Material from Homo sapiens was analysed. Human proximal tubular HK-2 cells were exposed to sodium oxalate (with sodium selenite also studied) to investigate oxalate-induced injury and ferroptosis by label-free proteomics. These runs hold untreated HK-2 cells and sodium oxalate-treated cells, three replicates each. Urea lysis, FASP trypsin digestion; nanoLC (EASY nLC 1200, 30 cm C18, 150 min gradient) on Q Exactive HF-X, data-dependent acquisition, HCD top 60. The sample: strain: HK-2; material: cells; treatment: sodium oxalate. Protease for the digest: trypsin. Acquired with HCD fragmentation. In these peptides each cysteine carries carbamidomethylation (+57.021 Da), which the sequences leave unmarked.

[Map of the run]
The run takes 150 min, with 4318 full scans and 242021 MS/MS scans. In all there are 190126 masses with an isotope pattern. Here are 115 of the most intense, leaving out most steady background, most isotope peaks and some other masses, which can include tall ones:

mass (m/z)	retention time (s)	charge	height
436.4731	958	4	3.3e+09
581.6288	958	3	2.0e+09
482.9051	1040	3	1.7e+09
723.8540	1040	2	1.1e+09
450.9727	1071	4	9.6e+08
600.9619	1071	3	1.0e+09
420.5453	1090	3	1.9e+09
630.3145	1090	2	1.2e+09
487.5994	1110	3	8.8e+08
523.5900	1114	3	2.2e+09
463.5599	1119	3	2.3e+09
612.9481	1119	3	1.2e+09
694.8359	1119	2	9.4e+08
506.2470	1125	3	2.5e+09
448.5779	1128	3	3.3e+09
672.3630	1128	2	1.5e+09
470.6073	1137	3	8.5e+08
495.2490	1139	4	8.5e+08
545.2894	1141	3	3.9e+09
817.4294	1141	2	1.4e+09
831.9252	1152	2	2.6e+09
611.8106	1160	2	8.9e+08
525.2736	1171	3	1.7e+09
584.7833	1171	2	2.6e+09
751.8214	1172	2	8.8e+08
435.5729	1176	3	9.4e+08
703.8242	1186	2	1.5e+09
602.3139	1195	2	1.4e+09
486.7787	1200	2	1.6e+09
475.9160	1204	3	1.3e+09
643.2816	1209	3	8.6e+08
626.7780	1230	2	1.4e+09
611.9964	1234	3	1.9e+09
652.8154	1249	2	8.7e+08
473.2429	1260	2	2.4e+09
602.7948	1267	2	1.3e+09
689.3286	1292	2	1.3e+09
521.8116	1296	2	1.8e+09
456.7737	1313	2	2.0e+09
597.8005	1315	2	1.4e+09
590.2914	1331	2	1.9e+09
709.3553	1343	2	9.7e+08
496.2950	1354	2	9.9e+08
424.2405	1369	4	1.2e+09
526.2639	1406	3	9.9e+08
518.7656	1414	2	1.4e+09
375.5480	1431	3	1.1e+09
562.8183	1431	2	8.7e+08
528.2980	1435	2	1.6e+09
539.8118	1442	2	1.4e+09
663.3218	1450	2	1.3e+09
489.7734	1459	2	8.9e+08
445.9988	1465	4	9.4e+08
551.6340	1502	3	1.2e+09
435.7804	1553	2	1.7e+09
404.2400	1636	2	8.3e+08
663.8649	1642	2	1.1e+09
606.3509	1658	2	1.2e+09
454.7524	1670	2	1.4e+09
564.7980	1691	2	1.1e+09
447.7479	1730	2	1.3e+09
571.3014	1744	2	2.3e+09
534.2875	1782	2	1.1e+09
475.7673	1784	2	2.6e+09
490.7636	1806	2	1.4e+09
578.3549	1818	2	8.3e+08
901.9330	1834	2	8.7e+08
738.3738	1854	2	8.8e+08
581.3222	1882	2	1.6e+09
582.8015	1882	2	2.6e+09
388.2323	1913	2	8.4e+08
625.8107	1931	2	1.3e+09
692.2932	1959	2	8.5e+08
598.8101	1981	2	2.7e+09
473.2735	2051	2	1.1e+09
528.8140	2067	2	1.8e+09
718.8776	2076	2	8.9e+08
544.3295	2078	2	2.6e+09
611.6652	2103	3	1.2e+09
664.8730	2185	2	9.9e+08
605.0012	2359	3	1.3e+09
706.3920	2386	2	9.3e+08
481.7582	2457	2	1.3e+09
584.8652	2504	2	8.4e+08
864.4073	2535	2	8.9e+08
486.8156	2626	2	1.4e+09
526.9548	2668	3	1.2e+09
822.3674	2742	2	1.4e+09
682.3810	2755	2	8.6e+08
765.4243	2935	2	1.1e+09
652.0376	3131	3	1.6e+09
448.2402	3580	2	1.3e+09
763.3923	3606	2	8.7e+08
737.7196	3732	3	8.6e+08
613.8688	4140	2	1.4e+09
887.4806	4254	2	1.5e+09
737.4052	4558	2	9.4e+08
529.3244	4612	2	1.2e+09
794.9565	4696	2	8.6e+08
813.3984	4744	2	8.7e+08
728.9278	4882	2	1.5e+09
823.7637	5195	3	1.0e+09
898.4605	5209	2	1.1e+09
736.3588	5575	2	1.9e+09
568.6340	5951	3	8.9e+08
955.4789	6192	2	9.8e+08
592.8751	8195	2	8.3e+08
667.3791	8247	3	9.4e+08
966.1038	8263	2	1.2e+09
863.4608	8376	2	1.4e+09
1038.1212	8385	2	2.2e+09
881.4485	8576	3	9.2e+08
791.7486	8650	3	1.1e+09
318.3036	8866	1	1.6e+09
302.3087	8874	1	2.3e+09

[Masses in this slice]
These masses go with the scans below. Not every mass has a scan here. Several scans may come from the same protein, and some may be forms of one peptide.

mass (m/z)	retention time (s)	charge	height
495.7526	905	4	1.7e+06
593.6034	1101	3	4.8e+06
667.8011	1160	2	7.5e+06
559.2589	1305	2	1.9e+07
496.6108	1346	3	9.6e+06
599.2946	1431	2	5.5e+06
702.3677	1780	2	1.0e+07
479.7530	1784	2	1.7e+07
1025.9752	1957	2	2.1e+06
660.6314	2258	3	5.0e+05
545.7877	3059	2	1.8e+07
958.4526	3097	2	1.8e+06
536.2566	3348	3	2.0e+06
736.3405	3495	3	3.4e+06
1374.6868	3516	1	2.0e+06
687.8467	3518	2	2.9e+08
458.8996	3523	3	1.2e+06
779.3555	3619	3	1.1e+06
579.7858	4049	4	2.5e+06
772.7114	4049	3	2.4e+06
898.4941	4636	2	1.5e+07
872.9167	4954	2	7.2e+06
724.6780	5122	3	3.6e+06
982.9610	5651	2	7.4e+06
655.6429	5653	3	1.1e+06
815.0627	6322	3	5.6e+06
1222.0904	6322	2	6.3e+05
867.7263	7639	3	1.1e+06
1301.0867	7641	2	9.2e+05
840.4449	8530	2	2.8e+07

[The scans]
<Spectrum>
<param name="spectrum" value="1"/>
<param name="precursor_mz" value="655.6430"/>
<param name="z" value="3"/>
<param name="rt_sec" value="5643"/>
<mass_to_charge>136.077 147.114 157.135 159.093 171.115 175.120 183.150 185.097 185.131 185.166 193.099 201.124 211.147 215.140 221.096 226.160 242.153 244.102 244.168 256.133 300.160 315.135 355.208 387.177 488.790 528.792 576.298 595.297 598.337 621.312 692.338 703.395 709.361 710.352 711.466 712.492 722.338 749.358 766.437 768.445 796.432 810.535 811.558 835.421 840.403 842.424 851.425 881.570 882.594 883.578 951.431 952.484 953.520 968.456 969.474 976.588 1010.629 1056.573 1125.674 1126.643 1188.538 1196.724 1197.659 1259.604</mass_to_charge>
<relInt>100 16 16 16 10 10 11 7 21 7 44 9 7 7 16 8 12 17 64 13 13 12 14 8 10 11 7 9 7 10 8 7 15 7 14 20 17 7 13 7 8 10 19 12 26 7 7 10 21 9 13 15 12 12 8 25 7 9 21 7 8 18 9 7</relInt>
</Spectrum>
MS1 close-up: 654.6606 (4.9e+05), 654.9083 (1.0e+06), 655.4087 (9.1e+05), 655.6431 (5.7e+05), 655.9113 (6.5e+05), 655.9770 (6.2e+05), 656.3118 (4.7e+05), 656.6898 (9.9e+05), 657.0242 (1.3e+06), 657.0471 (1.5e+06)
Matches:
1. GYEGWLAGYQMNFETAK, 0.90
Source protein: Non-selective voltage-gated ion channel VDAC1 (VDAC1, P21796)
Explained peaks:
ion	m/z
Y immonium	136.077
y1+	147.114
W immonium	159.093
a2+	193.099
y2-NH3+	201.124
b2+	221.096
internal-LAG	242.153
y5+	595.297
y6-NH3+	692.338
y6+	709.361
y7+	840.403
y8-NH3+	951.431
y8+	968.456
y10+	1188.538
y11+	1259.604

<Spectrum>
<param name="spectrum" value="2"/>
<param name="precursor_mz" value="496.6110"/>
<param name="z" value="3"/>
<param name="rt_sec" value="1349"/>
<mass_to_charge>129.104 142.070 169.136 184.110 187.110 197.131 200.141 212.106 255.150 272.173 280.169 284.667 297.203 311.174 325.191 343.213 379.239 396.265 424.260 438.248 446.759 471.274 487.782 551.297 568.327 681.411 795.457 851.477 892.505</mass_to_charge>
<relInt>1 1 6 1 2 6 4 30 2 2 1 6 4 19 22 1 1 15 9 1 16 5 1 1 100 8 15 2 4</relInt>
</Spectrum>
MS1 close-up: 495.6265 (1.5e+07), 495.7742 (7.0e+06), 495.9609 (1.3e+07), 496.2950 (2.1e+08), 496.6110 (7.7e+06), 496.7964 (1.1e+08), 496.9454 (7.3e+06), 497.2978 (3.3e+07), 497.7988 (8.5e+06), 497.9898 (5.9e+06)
Matches: no reliable match

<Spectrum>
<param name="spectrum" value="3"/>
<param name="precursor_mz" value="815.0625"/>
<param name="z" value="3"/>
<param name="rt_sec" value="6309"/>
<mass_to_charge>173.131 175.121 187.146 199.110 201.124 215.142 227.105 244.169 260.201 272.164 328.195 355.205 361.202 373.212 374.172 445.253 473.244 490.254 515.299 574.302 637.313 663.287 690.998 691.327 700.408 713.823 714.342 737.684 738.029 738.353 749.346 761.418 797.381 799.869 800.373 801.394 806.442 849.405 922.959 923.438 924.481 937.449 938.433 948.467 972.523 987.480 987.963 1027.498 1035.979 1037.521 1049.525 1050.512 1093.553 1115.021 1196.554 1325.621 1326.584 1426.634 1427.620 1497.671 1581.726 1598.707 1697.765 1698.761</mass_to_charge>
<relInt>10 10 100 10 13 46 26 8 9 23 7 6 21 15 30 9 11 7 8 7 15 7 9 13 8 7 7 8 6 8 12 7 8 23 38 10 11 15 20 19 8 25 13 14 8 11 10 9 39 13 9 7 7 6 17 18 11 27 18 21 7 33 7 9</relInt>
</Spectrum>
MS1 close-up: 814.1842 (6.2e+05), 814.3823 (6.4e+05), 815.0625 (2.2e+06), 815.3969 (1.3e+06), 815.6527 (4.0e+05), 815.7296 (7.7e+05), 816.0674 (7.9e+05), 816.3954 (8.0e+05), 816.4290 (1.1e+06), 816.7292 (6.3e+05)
Matches:
1. TLGTPEFVTATECVHYFEWR, 0.99
Source protein: Cation-independent mannose-6-phosphate receptor (IGF2R, P11717)
Explained peaks:
ion	m/z
internal-VT-CO	173.131
y1+	175.121
a2+	187.146
internal-TP	199.110
internal-VT	201.124
b2+	215.142
internal-PE	227.105
a3+	244.169
b3+	272.164
b4-H2O+	355.205
y2+	361.202
b4+	373.212
internal-PEF	374.172
internal-PEFV	473.244
y3+	490.254
y4+	637.313
y9++	663.287
y10++	713.823
y11++	749.346
y12++	799.869
y5+	800.373
y13++	849.405
y6+	937.449
y16++	1035.979
y18++	1115.021
y8+	1196.554
y10+	1426.634
y11+	1497.671
y12-NH3+	1581.726
y12+	1598.707
y13+	1697.765
y13+ M+1	1698.761

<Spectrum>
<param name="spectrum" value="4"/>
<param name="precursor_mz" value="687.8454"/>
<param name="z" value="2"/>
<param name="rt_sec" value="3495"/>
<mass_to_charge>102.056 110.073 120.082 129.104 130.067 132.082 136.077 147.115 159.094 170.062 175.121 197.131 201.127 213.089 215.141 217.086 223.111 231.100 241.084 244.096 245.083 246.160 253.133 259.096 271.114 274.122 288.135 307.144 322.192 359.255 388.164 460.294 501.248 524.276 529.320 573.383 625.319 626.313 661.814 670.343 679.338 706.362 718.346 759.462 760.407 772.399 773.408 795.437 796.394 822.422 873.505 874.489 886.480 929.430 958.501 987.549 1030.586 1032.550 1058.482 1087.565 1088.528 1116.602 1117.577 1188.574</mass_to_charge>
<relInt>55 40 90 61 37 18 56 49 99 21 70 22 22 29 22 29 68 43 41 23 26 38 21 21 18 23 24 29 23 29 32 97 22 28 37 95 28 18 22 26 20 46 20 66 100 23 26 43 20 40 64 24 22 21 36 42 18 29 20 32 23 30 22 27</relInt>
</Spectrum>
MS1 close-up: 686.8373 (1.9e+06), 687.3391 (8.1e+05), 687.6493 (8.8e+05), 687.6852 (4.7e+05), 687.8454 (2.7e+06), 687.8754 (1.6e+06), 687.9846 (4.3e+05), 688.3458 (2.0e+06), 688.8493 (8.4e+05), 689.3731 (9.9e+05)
Matches:
1. WTEYGLTFTEK, 0.99
Source protein: Non-selective voltage-gated ion channel VDAC1 (VDAC1, P21796)
Explained peaks:
ion	m/z
E immonium	102.056
F immonium	120.082
y1-H2O+	129.104
Y immonium	136.077
y1+	147.115
W immonium	159.094
b2+	288.135
y4+	524.276
y5+	625.319
precursor-NH3++	679.338
y7+	795.437
y8+	958.501
y10+	1188.574

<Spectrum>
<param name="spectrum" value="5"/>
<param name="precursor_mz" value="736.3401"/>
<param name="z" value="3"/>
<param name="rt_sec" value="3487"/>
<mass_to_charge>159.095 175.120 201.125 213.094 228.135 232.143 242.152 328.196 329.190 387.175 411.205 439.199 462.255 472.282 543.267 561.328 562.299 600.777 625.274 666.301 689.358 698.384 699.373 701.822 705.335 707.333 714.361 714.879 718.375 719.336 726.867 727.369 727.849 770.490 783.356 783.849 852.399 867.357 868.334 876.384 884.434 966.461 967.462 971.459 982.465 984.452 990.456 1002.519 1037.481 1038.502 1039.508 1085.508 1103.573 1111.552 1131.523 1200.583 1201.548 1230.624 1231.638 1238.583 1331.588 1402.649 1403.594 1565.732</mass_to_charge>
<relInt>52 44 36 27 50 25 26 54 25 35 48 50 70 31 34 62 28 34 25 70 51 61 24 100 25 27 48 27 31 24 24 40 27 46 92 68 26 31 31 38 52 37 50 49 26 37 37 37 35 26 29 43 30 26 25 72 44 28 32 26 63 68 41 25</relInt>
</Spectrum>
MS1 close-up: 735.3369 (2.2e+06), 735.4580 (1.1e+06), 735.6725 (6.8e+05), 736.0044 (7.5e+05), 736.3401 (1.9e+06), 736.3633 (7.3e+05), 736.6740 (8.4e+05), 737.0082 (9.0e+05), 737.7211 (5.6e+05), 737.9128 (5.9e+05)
Matches:
1. GGLGGNWYAMDNSGEHVTWR, 0.99
Source protein: Cation-independent mannose-6-phosphate receptor (IGF2R, P11717)
Explained peaks:
ion	m/z
W immonium	159.095
y1+	175.120
b3+	228.135
b6-NH3+	439.199
y3+	462.255
y9++	543.267
y4+	561.328
y10++	600.777
b7-NH3+	625.274
y11++	666.301
y5+	698.384
y12++	701.822
y13++	783.356
b9+	876.384
y7+	884.434
y8+	971.459
y9+	1085.508
y11+	1331.588
y12+	1402.649

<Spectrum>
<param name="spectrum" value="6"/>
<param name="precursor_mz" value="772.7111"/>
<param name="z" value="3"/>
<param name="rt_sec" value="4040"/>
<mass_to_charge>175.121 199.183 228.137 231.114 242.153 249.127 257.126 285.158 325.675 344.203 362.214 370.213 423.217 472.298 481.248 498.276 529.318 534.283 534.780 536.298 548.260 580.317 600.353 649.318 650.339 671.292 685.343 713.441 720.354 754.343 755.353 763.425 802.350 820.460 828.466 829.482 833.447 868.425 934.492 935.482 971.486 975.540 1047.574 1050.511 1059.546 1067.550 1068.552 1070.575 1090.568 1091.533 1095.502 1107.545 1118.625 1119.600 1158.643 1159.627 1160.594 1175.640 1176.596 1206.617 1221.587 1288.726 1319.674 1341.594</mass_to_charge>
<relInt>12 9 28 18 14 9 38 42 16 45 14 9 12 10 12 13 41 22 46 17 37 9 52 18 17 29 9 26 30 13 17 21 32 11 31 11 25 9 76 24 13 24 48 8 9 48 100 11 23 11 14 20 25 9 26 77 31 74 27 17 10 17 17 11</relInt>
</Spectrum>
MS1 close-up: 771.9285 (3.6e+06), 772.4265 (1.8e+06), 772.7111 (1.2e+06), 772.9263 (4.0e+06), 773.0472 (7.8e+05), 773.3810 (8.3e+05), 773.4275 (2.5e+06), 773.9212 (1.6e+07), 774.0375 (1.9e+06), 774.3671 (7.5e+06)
Matches:
1. REHINLGCDMDFDIAGPSIR, 0.99
Source protein: Non-selective voltage-gated ion channel VDAC1 (VDAC1, P21796)
Explained peaks:
ion	m/z
y1+	175.121
y4-NH3++	228.137
internal-IAG	242.153
internal-NLG	285.158
b5++	325.675
b3+	423.217
y4+	472.298
y5+	529.318
b4+	536.298
b9++	548.260
y6+	600.353
b5+	650.339
b11++	671.292
y7+	713.441
b6+	763.425
b13++	802.350
b7+	820.460
y8+	828.466
y9+	975.540
y10+	1090.568
b9+	1095.502
y11+	1221.587
b11+	1341.594

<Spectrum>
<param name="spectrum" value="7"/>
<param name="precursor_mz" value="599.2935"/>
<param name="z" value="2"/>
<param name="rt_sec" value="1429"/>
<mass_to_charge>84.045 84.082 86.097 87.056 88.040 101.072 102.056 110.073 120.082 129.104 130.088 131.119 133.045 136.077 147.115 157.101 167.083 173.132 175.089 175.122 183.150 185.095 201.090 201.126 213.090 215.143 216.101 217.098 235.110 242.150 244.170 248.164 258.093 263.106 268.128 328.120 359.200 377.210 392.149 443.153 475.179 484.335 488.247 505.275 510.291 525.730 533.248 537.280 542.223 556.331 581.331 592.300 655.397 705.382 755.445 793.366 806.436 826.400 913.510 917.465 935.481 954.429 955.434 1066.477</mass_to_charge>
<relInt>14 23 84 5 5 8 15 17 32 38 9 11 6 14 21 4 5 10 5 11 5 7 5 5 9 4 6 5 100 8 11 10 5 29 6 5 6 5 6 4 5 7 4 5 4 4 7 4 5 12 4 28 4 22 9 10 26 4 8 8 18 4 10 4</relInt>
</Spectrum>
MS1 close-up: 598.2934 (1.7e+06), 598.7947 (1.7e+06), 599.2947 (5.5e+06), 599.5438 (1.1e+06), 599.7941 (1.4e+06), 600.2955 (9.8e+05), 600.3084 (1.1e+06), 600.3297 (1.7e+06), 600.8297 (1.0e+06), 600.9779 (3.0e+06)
Matches:
1. DFETLSQETK, 0.99
Source protein: Early endosome antigen 1 (EEA1, Q15075)
Explained peaks:
ion	m/z
E-H2O immonium	84.045
K-NH3 immonium	84.082
L/I immonium	86.097
a1+	88.040
Q immonium	101.072
E immonium	102.056
F immonium	120.082
y1-H2O+	129.104
y1-NH3+	130.088
y1+	147.115
internal-LS-CO	173.132
internal-LS	201.126
internal-TL	215.143
internal-SQ	216.101
a2+	235.110
y2+	248.164
b2+	263.106
y3-H2O+	359.200
y3+	377.210
b3+	392.149
y4-NH3+	488.247
y4+	505.275
y5+	592.300
y6+	705.382
y7+	806.436
y8-H2O+	917.465
y8+	935.481

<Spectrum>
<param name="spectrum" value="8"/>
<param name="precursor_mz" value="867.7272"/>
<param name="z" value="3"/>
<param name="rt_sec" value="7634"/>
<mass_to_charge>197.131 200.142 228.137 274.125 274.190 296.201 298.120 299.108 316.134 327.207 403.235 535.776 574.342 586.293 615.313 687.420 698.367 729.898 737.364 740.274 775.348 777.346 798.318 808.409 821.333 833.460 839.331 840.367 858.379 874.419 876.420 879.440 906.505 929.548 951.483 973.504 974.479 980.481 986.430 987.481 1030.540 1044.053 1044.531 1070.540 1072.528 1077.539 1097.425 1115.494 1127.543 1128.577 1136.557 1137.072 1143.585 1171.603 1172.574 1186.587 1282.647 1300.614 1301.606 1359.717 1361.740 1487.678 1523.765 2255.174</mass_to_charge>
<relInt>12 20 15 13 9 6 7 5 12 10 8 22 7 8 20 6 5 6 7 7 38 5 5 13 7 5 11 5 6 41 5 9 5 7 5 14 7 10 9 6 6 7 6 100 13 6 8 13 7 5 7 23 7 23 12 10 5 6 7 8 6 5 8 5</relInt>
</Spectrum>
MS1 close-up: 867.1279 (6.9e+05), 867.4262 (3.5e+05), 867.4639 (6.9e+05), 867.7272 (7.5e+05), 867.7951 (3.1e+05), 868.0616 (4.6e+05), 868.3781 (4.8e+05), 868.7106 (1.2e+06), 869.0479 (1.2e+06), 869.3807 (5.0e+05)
Matches:
1. TSECDFVFEWETPVVCPDEVR, 0.90
Source protein: Cation-independent mannose-6-phosphate receptor (IGF2R, P11717)
Explained peaks:
ion	m/z
y2+	274.190
internal-PVV	296.201
y3+	403.235
y9++	535.776
y10++	586.293
y5+	615.313
b6+	740.274
y6+	775.348
b7-H2O+	821.333
b7+	839.331
y7+	874.419
y9+	1070.540
b9-H2O+	1097.425
y10+	1171.603
y11+	1300.614
Probably co-isolated: NLVWNAGALHYSDEVEIIQGLTR [z=3] - b2+ 228.137, b3+ 327.207, y6+ 687.420, b6+ 698.367, y8+ 929.548, y12+ 1359.717

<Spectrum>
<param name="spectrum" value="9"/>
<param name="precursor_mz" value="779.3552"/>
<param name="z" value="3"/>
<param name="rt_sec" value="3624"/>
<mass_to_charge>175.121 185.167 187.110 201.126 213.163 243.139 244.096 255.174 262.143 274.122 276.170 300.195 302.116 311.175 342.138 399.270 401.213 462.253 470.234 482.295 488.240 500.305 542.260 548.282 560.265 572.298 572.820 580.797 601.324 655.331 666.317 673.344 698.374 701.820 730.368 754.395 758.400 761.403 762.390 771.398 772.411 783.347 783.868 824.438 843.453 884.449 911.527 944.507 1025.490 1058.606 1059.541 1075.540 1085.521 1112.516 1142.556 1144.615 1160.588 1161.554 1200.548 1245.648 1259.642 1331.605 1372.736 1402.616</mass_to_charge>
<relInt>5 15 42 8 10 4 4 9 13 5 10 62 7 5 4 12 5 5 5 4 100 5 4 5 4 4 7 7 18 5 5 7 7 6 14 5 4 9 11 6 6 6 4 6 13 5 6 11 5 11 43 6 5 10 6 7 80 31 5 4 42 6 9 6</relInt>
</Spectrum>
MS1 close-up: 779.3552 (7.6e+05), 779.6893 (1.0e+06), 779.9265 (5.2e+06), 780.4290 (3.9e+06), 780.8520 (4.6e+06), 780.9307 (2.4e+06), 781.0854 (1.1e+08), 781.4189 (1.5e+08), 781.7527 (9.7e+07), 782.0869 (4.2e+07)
Relative to scan 5, this peptide measures about 129.05 Da heavier. Recurring here: scan 5's y1+, y3+, y5+, y7+, y9+, y11+, y12++ and y13++.
Matches:
1. EGGLGGNWYAMDNSGEHVTWR, 0.90
Source protein: Cation-independent mannose-6-phosphate receptor (IGF2R, P11717)
Explained peaks:
ion	m/z
y1+	175.121
b3+	244.096
y3+	462.253
y5+	698.374
y12++	701.820
y13++	783.347
y7+	884.449
y9+	1085.521
y10+	1200.548
y11+	1331.605
y12+	1402.616

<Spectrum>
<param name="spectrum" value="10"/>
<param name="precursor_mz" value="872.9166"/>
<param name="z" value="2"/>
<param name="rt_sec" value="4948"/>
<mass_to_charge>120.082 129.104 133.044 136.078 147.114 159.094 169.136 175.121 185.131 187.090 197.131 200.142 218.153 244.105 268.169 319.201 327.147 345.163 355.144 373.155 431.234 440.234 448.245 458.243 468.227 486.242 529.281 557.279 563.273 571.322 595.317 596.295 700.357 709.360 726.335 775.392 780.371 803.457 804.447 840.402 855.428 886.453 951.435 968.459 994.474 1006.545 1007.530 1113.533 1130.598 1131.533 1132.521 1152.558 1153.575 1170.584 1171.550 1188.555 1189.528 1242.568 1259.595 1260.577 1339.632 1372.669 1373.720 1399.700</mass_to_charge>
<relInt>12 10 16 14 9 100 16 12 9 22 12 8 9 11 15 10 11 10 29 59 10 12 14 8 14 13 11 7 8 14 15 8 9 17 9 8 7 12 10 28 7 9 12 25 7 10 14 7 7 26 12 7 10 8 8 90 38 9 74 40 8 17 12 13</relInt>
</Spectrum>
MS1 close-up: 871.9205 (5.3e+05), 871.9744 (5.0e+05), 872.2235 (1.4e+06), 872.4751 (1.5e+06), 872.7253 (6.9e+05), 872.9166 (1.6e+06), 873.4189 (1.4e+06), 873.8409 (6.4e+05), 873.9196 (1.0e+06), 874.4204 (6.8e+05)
Against scan 1, this peptide measures about 220.09 Da lighter. The peaks in common include scan 1's y1+, y6+, y7+, y8+, y10+ and y11+.
Matches:
1. EGWLAGYQMNFETAK, 0.99
Source protein: Non-selective voltage-gated ion channel VDAC1 (VDAC1, P21796)
Explained peaks:
ion	m/z
F immonium	120.082
y1-H2O+	129.104
Y immonium	136.078
y1+	147.114
W immonium	159.094
internal-LA	185.131
y2-H2O+	200.142
y2+	218.153
y3+	319.201
a3+	345.163
b3-H2O+	355.144
b3+	373.155
y4+	448.245
a4+	458.243
b4-H2O+	468.227
b4+	486.242
a5+	529.281
b5+	557.279
y5+	595.317
b6-H2O+	596.295
y6+	709.360
y7+	840.402
y8-NH3+	951.435
y8+	968.459
y9+	1131.533
y10+	1188.555
y11-NH3+	1242.568
y11+	1259.595
y12+	1372.669

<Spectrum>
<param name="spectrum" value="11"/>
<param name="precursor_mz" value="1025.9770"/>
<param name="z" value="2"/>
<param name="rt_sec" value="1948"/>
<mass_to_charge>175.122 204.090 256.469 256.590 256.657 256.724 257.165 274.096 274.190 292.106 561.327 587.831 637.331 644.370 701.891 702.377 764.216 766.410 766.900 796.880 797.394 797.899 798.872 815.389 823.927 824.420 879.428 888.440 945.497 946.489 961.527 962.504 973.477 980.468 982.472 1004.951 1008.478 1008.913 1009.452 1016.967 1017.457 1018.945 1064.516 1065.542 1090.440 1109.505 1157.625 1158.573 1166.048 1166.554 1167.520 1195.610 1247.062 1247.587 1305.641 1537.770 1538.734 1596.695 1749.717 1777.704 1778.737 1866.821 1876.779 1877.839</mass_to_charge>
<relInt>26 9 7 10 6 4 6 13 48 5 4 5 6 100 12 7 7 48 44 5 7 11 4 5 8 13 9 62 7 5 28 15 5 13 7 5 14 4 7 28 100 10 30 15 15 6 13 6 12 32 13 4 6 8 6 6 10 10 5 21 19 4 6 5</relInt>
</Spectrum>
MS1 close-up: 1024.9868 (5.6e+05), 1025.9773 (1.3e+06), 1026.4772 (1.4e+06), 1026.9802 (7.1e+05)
Matches:
1. CDEDEDIGRPQVFSEVR, 0.99
Source protein: Cation-independent mannose-6-phosphate receptor (IGF2R, P11717)
Explained peaks:
ion	m/z
y1+	175.122
y2-NH3+	257.165
y2+	274.190
y10++	587.831
y5+	637.331
y11++	644.370
y12++	701.891
b6+	764.216
y13++	766.410
y14-NH3++	815.389
y14++	823.927
y15-H2O++	879.428
y15++	888.440
y8+	961.527
precursor-H2O++	1016.967
precursor-NH3++	1017.457
b9+	1090.440
y10-NH3+	1157.625

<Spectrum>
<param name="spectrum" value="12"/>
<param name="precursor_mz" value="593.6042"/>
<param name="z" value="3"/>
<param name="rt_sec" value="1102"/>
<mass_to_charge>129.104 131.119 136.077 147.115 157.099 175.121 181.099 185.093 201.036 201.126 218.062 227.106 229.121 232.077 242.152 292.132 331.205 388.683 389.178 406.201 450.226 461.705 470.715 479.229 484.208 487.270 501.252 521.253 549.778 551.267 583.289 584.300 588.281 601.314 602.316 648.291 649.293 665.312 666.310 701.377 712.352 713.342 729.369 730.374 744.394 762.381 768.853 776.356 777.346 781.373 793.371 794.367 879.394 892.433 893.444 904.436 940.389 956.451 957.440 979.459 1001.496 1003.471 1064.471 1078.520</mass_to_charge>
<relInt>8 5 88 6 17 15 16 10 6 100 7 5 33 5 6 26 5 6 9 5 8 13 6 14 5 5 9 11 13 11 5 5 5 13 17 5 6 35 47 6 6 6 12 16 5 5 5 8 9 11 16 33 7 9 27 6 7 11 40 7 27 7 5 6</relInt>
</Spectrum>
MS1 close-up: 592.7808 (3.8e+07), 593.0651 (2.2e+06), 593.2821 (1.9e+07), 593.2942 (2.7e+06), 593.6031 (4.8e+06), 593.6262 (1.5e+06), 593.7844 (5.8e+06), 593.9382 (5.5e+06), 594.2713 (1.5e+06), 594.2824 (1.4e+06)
Matches:
1. GCPEDAAVCAVDKN(+0.98)GSK, 0.55
2. other, 0.45
Source protein: Cation-independent mannose-6-phosphate receptor (IGF2R, P11717), if the peptide is right
Explained peaks:
ion	m/z
y1-H2O+	129.104
y1+	147.115
b2+	218.062
y4-NH3+	389.178
y4+	406.201
y15+++	521.253
y7-H2O+	730.374
y15++	781.373
y9+	979.459
y10+	1078.520

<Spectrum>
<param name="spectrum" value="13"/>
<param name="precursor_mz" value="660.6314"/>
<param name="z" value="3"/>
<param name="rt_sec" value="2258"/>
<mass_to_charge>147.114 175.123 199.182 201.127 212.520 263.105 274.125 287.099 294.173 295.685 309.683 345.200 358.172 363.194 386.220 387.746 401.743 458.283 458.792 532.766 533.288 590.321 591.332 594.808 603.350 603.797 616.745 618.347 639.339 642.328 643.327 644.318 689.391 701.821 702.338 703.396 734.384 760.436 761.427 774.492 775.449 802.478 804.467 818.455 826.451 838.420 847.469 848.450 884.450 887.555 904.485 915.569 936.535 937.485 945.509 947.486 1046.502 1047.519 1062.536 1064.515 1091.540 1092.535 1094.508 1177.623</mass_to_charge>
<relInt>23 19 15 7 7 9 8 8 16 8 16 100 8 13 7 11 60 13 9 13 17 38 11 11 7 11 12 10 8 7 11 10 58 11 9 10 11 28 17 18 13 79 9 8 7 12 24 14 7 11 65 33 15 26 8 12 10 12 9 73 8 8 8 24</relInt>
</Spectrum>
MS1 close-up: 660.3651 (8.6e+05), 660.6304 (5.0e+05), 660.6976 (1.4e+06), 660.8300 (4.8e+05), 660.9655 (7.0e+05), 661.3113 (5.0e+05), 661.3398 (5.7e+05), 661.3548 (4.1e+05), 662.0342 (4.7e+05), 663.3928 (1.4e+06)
Matches:
1. GGNWYAMDNSGEHVTWR, 0.55
2. other, 0.45
Source protein: Cation-independent mannose-6-phosphate receptor (IGF2R, P11717), if the peptide is right
Explained peaks:
ion	m/z
y12++	701.821
y7+	884.450

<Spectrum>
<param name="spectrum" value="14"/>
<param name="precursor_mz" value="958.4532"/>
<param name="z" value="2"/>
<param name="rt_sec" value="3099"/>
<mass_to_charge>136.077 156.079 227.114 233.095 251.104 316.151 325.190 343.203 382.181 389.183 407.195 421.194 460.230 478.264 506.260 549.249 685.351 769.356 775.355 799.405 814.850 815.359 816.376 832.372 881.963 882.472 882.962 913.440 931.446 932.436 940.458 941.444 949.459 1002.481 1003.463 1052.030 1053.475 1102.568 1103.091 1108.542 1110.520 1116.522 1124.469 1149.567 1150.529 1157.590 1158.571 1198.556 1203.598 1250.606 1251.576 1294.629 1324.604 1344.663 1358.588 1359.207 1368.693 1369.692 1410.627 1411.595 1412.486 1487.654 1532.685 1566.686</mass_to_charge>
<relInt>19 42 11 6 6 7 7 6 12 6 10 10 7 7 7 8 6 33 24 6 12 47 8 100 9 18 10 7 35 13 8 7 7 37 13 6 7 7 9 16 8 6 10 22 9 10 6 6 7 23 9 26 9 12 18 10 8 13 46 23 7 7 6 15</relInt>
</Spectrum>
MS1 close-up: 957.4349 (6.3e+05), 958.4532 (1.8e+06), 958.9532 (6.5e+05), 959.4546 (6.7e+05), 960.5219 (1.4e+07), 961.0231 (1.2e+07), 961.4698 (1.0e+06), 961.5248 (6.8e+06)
Matches:
1. YSVGVCTFAVGPEQGGCK, 0.99
Source protein: Cation-independent mannose-6-phosphate receptor (IGF2R, P11717)
Explained peaks:
ion	m/z
Y immonium	136.077
b2-H2O+	233.095
b2+	251.104
internal-AVGP	325.190
internal-SVGV	343.203
b4-H2O+	389.183
b4+	407.195
y4+	421.194
b5+	506.260
y5+	549.249
y7+	775.355
y8-NH3+	815.359
y8+	832.372
y9-H2O+	913.440
y9+	931.446
precursor-H2O++	949.459
y10+	1002.481
y11+	1149.567
y12+	1250.606
y13+	1410.627
y15+	1566.686

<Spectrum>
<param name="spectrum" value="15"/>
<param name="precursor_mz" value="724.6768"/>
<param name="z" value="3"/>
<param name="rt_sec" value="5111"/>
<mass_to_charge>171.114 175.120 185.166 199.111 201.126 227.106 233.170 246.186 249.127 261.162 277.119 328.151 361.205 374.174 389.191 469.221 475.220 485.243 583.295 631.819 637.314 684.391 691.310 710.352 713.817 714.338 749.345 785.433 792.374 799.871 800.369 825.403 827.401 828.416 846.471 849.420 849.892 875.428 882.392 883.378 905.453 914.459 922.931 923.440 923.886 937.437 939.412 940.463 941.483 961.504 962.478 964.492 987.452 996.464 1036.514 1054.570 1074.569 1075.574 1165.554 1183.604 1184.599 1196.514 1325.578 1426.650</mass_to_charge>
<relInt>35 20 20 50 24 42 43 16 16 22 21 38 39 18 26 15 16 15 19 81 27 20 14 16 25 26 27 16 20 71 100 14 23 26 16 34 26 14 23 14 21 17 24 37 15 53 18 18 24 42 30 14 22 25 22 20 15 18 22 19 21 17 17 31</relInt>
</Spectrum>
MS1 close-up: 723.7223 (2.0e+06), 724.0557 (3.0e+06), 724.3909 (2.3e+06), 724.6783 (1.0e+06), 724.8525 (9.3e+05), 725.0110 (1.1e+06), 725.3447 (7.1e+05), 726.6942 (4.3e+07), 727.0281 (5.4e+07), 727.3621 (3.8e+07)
Relative to scan 3, the neutral mass is about 271.16 Da lighter. Recurring here: that scan's y2+, y4+, y5+, y6+, y10+, y10++, y11++ and y12++.
Matches:
1. TPEFVTATECVHYFEWR, 0.98
Source protein: Cation-independent mannose-6-phosphate receptor (IGF2R, P11717)
Explained peaks:
ion	m/z
a2+	171.114
y1+	175.120
b2+	199.111
b3+	328.151
y2+	361.205
internal-PEF	374.174
y6++	469.221
b4+	475.220
y4+	637.314
y10++	713.817
y11++	749.345
y12++	799.871
y5+	800.369
y14++	922.931
y14++ M+1	923.440
y6+	937.437
y15++	987.452
y7+	1036.514
y9+	1325.578
y10+	1426.650

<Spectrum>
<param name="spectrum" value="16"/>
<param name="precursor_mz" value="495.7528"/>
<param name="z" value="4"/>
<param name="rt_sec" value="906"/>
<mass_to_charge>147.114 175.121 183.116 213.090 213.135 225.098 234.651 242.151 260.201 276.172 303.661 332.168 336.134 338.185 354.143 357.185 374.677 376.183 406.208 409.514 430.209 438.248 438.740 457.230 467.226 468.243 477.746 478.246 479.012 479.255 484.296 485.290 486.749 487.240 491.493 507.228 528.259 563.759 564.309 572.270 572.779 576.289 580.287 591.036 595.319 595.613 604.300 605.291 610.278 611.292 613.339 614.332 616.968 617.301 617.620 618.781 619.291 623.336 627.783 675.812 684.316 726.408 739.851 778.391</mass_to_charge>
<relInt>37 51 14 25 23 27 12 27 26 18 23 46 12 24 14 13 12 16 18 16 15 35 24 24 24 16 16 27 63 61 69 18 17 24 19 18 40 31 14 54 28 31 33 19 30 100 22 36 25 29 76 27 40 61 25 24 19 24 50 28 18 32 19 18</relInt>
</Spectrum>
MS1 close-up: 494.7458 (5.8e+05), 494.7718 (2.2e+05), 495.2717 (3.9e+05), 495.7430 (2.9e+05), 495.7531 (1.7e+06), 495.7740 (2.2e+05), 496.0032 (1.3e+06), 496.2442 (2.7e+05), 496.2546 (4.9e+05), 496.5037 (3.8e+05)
Matches:
1. LQDKQEHCSQLESHLK, 0.99
Source protein: Early endosome antigen 1 (EEA1, Q15075)
Explained peaks:
ion	m/z
y1+	147.114
b2+	242.151
y2+	260.201
internal-ESH-H2O	336.134
internal-SHL	338.185
internal-ESH	354.143
b3+	357.185
b4-NH3+	468.243
y4+	484.296
precursor-NH3++++	491.493
b9++	563.759
y14+++	580.287
b5-H2O+	595.319
y10-NH3++	611.292
b5+	613.339
b10-H2O++	618.781
b10++	627.783
b11-NH3++	675.812
b11++	684.316
y6+	726.408
b12-H2O++	739.851

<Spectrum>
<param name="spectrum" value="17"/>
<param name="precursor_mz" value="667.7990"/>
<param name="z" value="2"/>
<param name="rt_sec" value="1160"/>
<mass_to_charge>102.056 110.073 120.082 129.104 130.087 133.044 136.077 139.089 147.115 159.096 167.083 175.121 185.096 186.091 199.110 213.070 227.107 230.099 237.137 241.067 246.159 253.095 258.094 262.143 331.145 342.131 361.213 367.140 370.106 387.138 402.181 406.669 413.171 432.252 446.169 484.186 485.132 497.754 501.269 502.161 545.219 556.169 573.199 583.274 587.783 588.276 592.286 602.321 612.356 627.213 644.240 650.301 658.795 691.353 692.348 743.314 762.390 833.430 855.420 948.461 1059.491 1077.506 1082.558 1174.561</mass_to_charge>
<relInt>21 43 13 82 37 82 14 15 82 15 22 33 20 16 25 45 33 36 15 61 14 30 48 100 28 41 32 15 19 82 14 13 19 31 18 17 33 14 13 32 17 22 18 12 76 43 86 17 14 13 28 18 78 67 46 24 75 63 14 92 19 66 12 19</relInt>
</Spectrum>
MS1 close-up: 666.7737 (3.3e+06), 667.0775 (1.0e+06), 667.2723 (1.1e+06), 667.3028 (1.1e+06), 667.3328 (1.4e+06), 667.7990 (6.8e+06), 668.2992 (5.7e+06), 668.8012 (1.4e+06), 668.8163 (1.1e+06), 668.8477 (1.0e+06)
Matches:
1. CPEDAAVCAVDK, 0.99
Source protein: Cation-independent mannose-6-phosphate receptor (IGF2R, P11717)
Explained peaks:
ion	m/z
E immonium	102.056
y1-H2O+	129.104
y1-NH3+	130.087
a1+	133.044
y1+	147.115
internal-PE-CO	199.110
internal-PE	227.107
a2+	230.099
b2+	258.094
y2+	262.143
internal-AVC	331.145
internal-PED	342.131
y3+	361.213
b3+	387.138
internal-PEDA	413.171
y4+	432.252
b4+	502.161
b5+	573.199
y11++	587.783
y5+	592.286
b6+	644.240
precursor-H2O++	658.795
y6+	691.353
b7+	743.314
y7+	762.390
y8+	833.430
y9+	948.461
y10-H2O+	1059.491
y10+	1077.506
y11+	1174.561

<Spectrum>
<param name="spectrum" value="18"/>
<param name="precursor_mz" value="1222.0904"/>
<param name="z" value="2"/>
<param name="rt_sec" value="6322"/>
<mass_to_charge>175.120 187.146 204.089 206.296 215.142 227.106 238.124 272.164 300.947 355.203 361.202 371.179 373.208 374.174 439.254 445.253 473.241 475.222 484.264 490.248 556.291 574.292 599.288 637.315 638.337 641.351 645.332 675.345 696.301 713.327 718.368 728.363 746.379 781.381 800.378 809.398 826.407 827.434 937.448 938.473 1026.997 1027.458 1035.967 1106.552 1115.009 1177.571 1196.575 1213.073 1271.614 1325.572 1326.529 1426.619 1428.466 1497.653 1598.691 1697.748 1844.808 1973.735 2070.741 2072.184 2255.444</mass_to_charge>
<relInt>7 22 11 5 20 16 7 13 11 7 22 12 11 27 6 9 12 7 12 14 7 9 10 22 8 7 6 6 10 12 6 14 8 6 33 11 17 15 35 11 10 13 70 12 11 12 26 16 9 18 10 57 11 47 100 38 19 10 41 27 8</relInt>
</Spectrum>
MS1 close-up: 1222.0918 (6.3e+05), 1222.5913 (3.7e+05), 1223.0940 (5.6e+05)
The same neutral mass as scan 3, at another charge and at about the same time. Recurring here: that scan's y5+, y6+, y10+, y11+, y12+, y13+, y16++ and y18++.
Matches:
1. TLGTPEFVTATECVHYFEWR, 0.99
Source protein: Cation-independent mannose-6-phosphate receptor (IGF2R, P11717)
Explained peaks:
ion	m/z
y1+	175.120
a2+	187.146
b2+	215.142
internal-PE	227.106
b3+	272.164
b4-H2O+	355.203
y2+	361.202
b4+	373.208
internal-PEF	374.174
internal-PEFV	473.241
internal-TPEF	475.222
y3+	490.248
internal-PEFVT	574.292
y4+	637.315
b7-H2O+	728.363
b7+	746.379
y5+	800.378
b8-H2O+	827.434
y6+	937.448
y16-NH3++	1027.458
y16++	1035.967
y18++	1115.009
precursor-H2O++	1213.073
y9+	1325.572
y10+	1426.619
y11+	1497.653
y12+	1598.691
y13+	1697.748
y14+	1844.808

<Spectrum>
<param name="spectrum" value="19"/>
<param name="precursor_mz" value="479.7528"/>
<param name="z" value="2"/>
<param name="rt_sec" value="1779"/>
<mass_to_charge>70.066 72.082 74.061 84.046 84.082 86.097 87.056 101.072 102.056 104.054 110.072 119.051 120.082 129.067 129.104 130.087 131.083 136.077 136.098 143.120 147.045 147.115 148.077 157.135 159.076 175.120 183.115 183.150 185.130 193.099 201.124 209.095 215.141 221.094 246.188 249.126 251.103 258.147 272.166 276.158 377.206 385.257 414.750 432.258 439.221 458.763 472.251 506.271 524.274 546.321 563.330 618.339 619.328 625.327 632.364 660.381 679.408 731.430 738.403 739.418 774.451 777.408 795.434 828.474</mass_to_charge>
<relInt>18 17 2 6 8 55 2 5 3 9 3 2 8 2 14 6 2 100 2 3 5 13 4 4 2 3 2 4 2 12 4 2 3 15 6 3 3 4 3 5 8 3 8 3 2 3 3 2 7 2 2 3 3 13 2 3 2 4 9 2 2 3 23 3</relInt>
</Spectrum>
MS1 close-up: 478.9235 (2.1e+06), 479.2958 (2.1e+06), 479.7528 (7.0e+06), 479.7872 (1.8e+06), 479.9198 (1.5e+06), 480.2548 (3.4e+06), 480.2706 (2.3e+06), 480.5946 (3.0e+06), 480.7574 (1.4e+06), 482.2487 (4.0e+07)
Compared with scan 4, this peptide measures about 416.19 Da lighter. Shared peaks include that scan's y1+, y4+, y5+ and y7+.
Matches:
1. YGLTFTEK, 0.99
Source protein: Non-selective voltage-gated ion channel VDAC1 (VDAC1, P21796) (or a close relative)
Explained peaks:
ion	m/z
T immonium	74.061
E-H2O immonium	84.046
K-NH3 immonium	84.082
L/I immonium	86.097
E immonium	102.056
F immonium	120.082
y1-H2O+	129.104
y1-NH3+	130.087
Y immonium	136.077
y1+	147.115
a2+	193.099
internal-LT	215.141
b2+	221.094
internal-TF	249.126
y2-H2O+	258.147
y2+	276.158
y3+	377.206
y4-H2O+	506.271
y4+	524.274
y5+	625.327
y6+	738.403
y7-H2O+	777.408
y7+	795.434

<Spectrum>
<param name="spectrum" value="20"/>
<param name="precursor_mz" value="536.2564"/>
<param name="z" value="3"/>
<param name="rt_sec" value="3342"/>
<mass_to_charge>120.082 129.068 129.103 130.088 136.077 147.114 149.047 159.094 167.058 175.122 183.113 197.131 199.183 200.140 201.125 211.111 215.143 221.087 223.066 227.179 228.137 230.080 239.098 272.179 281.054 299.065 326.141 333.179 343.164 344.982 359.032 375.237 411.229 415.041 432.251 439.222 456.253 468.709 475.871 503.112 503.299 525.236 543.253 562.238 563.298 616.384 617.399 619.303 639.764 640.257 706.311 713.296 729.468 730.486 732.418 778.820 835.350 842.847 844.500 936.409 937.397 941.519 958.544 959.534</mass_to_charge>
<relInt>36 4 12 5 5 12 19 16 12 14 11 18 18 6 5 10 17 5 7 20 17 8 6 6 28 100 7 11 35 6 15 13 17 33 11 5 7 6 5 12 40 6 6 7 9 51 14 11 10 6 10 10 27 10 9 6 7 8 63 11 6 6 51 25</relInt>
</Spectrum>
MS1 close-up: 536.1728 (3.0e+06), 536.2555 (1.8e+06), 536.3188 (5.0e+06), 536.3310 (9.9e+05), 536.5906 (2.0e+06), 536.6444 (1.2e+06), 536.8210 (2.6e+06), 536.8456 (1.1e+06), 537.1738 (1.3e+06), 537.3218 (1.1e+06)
Matches:
1. EIEWITEYACHR, 0.70
2. other, 0.30
Source protein: Cation-independent mannose-6-phosphate receptor (IGF2R, P11717), if the peptide is right
Explained peaks:
ion	m/z
Y immonium	136.077
W immonium	159.094
y1+	175.122
a2+	215.143
y7++	468.709
y8++	525.236
y4+	543.253
y5+	706.311
y6+	835.350
y7+	936.409

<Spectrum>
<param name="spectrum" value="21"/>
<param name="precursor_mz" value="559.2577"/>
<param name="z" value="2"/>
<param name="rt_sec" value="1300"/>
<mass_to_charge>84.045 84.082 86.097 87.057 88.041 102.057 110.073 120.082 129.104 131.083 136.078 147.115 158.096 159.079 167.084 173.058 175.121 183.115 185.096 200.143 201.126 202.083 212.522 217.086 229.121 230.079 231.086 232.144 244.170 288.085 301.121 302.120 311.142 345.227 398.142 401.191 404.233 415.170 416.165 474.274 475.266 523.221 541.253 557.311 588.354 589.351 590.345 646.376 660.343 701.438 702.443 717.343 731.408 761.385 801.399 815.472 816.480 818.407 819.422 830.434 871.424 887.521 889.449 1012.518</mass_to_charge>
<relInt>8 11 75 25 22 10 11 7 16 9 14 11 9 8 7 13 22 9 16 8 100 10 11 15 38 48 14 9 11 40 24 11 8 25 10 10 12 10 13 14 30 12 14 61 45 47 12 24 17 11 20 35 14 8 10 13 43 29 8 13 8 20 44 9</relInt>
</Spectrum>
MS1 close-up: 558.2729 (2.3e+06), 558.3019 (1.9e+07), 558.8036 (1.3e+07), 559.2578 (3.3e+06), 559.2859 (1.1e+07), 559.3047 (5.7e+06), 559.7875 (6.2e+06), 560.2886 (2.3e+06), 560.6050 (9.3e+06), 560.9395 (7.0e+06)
Matches:
1. DGDLCPDGIR, 0.99
Source protein: Cation-independent mannose-6-phosphate receptor (IGF2R, P11717)
Explained peaks:
ion	m/z
L/I immonium	86.097
a1+	88.041
y1-NH3+	158.096
b2+	173.058
y1+	175.121
b3+	288.085
y3+	345.227
y5+	557.311
y6+	717.343
y7+	830.434

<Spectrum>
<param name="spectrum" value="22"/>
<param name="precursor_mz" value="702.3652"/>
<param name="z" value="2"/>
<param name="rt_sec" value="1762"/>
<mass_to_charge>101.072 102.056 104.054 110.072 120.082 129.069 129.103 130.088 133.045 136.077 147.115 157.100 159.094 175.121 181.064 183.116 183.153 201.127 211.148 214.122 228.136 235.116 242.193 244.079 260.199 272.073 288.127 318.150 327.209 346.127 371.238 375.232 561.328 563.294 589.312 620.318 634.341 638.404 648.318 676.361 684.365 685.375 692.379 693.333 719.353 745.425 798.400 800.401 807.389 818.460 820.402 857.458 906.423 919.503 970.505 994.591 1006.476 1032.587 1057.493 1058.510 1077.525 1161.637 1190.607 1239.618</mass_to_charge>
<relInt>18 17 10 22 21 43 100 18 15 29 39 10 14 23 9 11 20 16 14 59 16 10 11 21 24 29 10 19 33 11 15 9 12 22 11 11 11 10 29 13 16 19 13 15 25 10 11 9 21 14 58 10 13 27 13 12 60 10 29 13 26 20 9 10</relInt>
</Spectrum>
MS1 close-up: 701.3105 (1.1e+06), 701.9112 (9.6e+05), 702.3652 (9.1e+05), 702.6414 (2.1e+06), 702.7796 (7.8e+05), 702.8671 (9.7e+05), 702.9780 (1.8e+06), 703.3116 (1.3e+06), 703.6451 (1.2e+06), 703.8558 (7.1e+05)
Matches:
1. VNLAWTAGNSNTR, 0.99
Source protein: Non-selective voltage-gated ion channel VDAC1 (VDAC1, P21796)
Explained peaks:
ion	m/z
W immonium	159.094
y1+	175.121
b2+	214.122
b3+	327.209
y6+	648.318
b6+	685.375
y7+	719.353
y8+	820.402
y9+	1006.476
y10+	1077.525
y11+	1190.607

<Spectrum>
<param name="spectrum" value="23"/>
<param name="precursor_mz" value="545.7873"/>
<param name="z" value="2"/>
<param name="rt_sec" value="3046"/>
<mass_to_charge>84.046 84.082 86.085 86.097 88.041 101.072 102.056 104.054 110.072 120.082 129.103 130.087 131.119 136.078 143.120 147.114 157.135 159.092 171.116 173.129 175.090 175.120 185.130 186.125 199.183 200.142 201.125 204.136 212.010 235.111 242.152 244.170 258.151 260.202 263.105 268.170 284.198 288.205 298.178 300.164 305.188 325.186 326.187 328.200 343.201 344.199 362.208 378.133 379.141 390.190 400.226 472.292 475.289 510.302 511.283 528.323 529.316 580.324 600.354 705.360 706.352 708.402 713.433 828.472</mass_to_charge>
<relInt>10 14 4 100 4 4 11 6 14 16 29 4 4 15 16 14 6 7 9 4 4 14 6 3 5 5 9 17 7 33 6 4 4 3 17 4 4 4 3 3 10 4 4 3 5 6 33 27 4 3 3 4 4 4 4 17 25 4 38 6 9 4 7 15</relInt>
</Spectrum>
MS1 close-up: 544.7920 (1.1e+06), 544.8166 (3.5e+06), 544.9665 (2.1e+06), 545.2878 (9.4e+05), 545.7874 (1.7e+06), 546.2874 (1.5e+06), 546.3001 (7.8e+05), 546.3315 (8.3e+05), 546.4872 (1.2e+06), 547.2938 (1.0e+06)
Compared with scan 6, this peptide measures about 1225.55 Da lighter. Recurring here: that scan's y1+, y4+, y5+, y6+, y7+ and y8+.
Matches:
1. DFDIAGPSIR, 0.99
Source protein: Non-selective voltage-gated ion channel VDAC1 (VDAC1, P21796)
Explained peaks:
ion	m/z
L/I immonium	86.097
a1+	88.041
F immonium	120.082
internal-IA-CO	157.135
internal-SI-CO	173.129
y1+	175.120
internal-IA	185.130
internal-SI	201.125
a2+	235.111
internal-IAG	242.152
b2+	263.105
y2+	288.205
internal-PSI	298.178
b3+	378.133
y4+	472.292
y5+	529.316
y6+	600.354
y7+	713.433
y8+	828.472

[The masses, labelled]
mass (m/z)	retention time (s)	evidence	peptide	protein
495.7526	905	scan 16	LQDKQEHCSQLESHLK	EEA1
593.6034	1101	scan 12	GCPEDAAVCAVDKN(+0.98)GSK (uncertain)	IGF2R, if the peptide is right
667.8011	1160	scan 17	CPEDAAVCAVDK	IGF2R
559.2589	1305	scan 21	DGDLCPDGIR	IGF2R
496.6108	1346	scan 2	no label	-
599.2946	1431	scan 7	DFETLSQETK	EEA1
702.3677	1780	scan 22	VNLAWTAGNSNTR	VDAC1
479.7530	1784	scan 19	YGLTFTEK	VDAC1 (or a close relative)
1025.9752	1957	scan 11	CDEDEDIGRPQVFSEVR	IGF2R
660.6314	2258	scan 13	GGNWYAMDNSGEHVTWR (uncertain)	IGF2R, if the peptide is right
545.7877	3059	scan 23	DFDIAGPSIR	VDAC1
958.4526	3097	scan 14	YSVGVCTFAVGPEQGGCK	IGF2R
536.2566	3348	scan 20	EIEWITEYACHR (uncertain)	IGF2R, if the peptide is right
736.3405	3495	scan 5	GGLGGNWYAMDNSGEHVTWR	IGF2R
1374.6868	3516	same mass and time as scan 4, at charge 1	WTEYGLTFTEK	VDAC1
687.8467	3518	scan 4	WTEYGLTFTEK	VDAC1
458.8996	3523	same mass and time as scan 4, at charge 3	WTEYGLTFTEK	VDAC1
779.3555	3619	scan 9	EGGLGGNWYAMDNSGEHVTWR	IGF2R
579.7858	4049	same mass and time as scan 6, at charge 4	REHINLGCDMDFDIAGPSIR	VDAC1
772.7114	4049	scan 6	REHINLGCDMDFDIAGPSIR	VDAC1
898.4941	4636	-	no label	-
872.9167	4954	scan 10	EGWLAGYQMNFETAK	VDAC1
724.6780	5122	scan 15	TPEFVTATECVHYFEWR	IGF2R
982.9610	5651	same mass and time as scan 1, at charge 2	GYEGWLAGYQMNFETAK	VDAC1
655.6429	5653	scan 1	GYEGWLAGYQMNFETAK	VDAC1
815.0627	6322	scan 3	TLGTPEFVTATECVHYFEWR	IGF2R
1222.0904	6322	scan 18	TLGTPEFVTATECVHYFEWR	IGF2R
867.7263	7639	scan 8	TSECDFVFEWETPVVCPDEVR	IGF2R
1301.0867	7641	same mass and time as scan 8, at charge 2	TSECDFVFEWETPVVCPDEVR	IGF2R
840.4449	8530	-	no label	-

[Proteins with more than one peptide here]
- Scans 1, 4, 6, 10, 19, 22 and 23: 7 peptides of Non-selective voltage-gated ion channel VDAC1 (VDAC1, P21796). These scans cover residues 64-74, 120-139, 145-161 and 206-218 of its 283 residues. 1 of the peptides could also come from a close relative.
- Scans 3, 5, 8, 9, 11, 14, 15, 17, 18 and 21: 9 peptides of Cation-independent mannose-6-phosphate receptor (IGF2R, P11717). These scans cover residues 137-156, 531-542, 787-807, 1457-1466, 1780-1800, 1834-1851 and 1957-1973 of its 2491 residues. Scans 12, 13 and 20 may belong here too.
- Scans 7 and 16: 2 peptides of Early endosome antigen 1 (EEA1, Q15075). These scans cover residues 697-712 and 815-824 of its 1411 residues.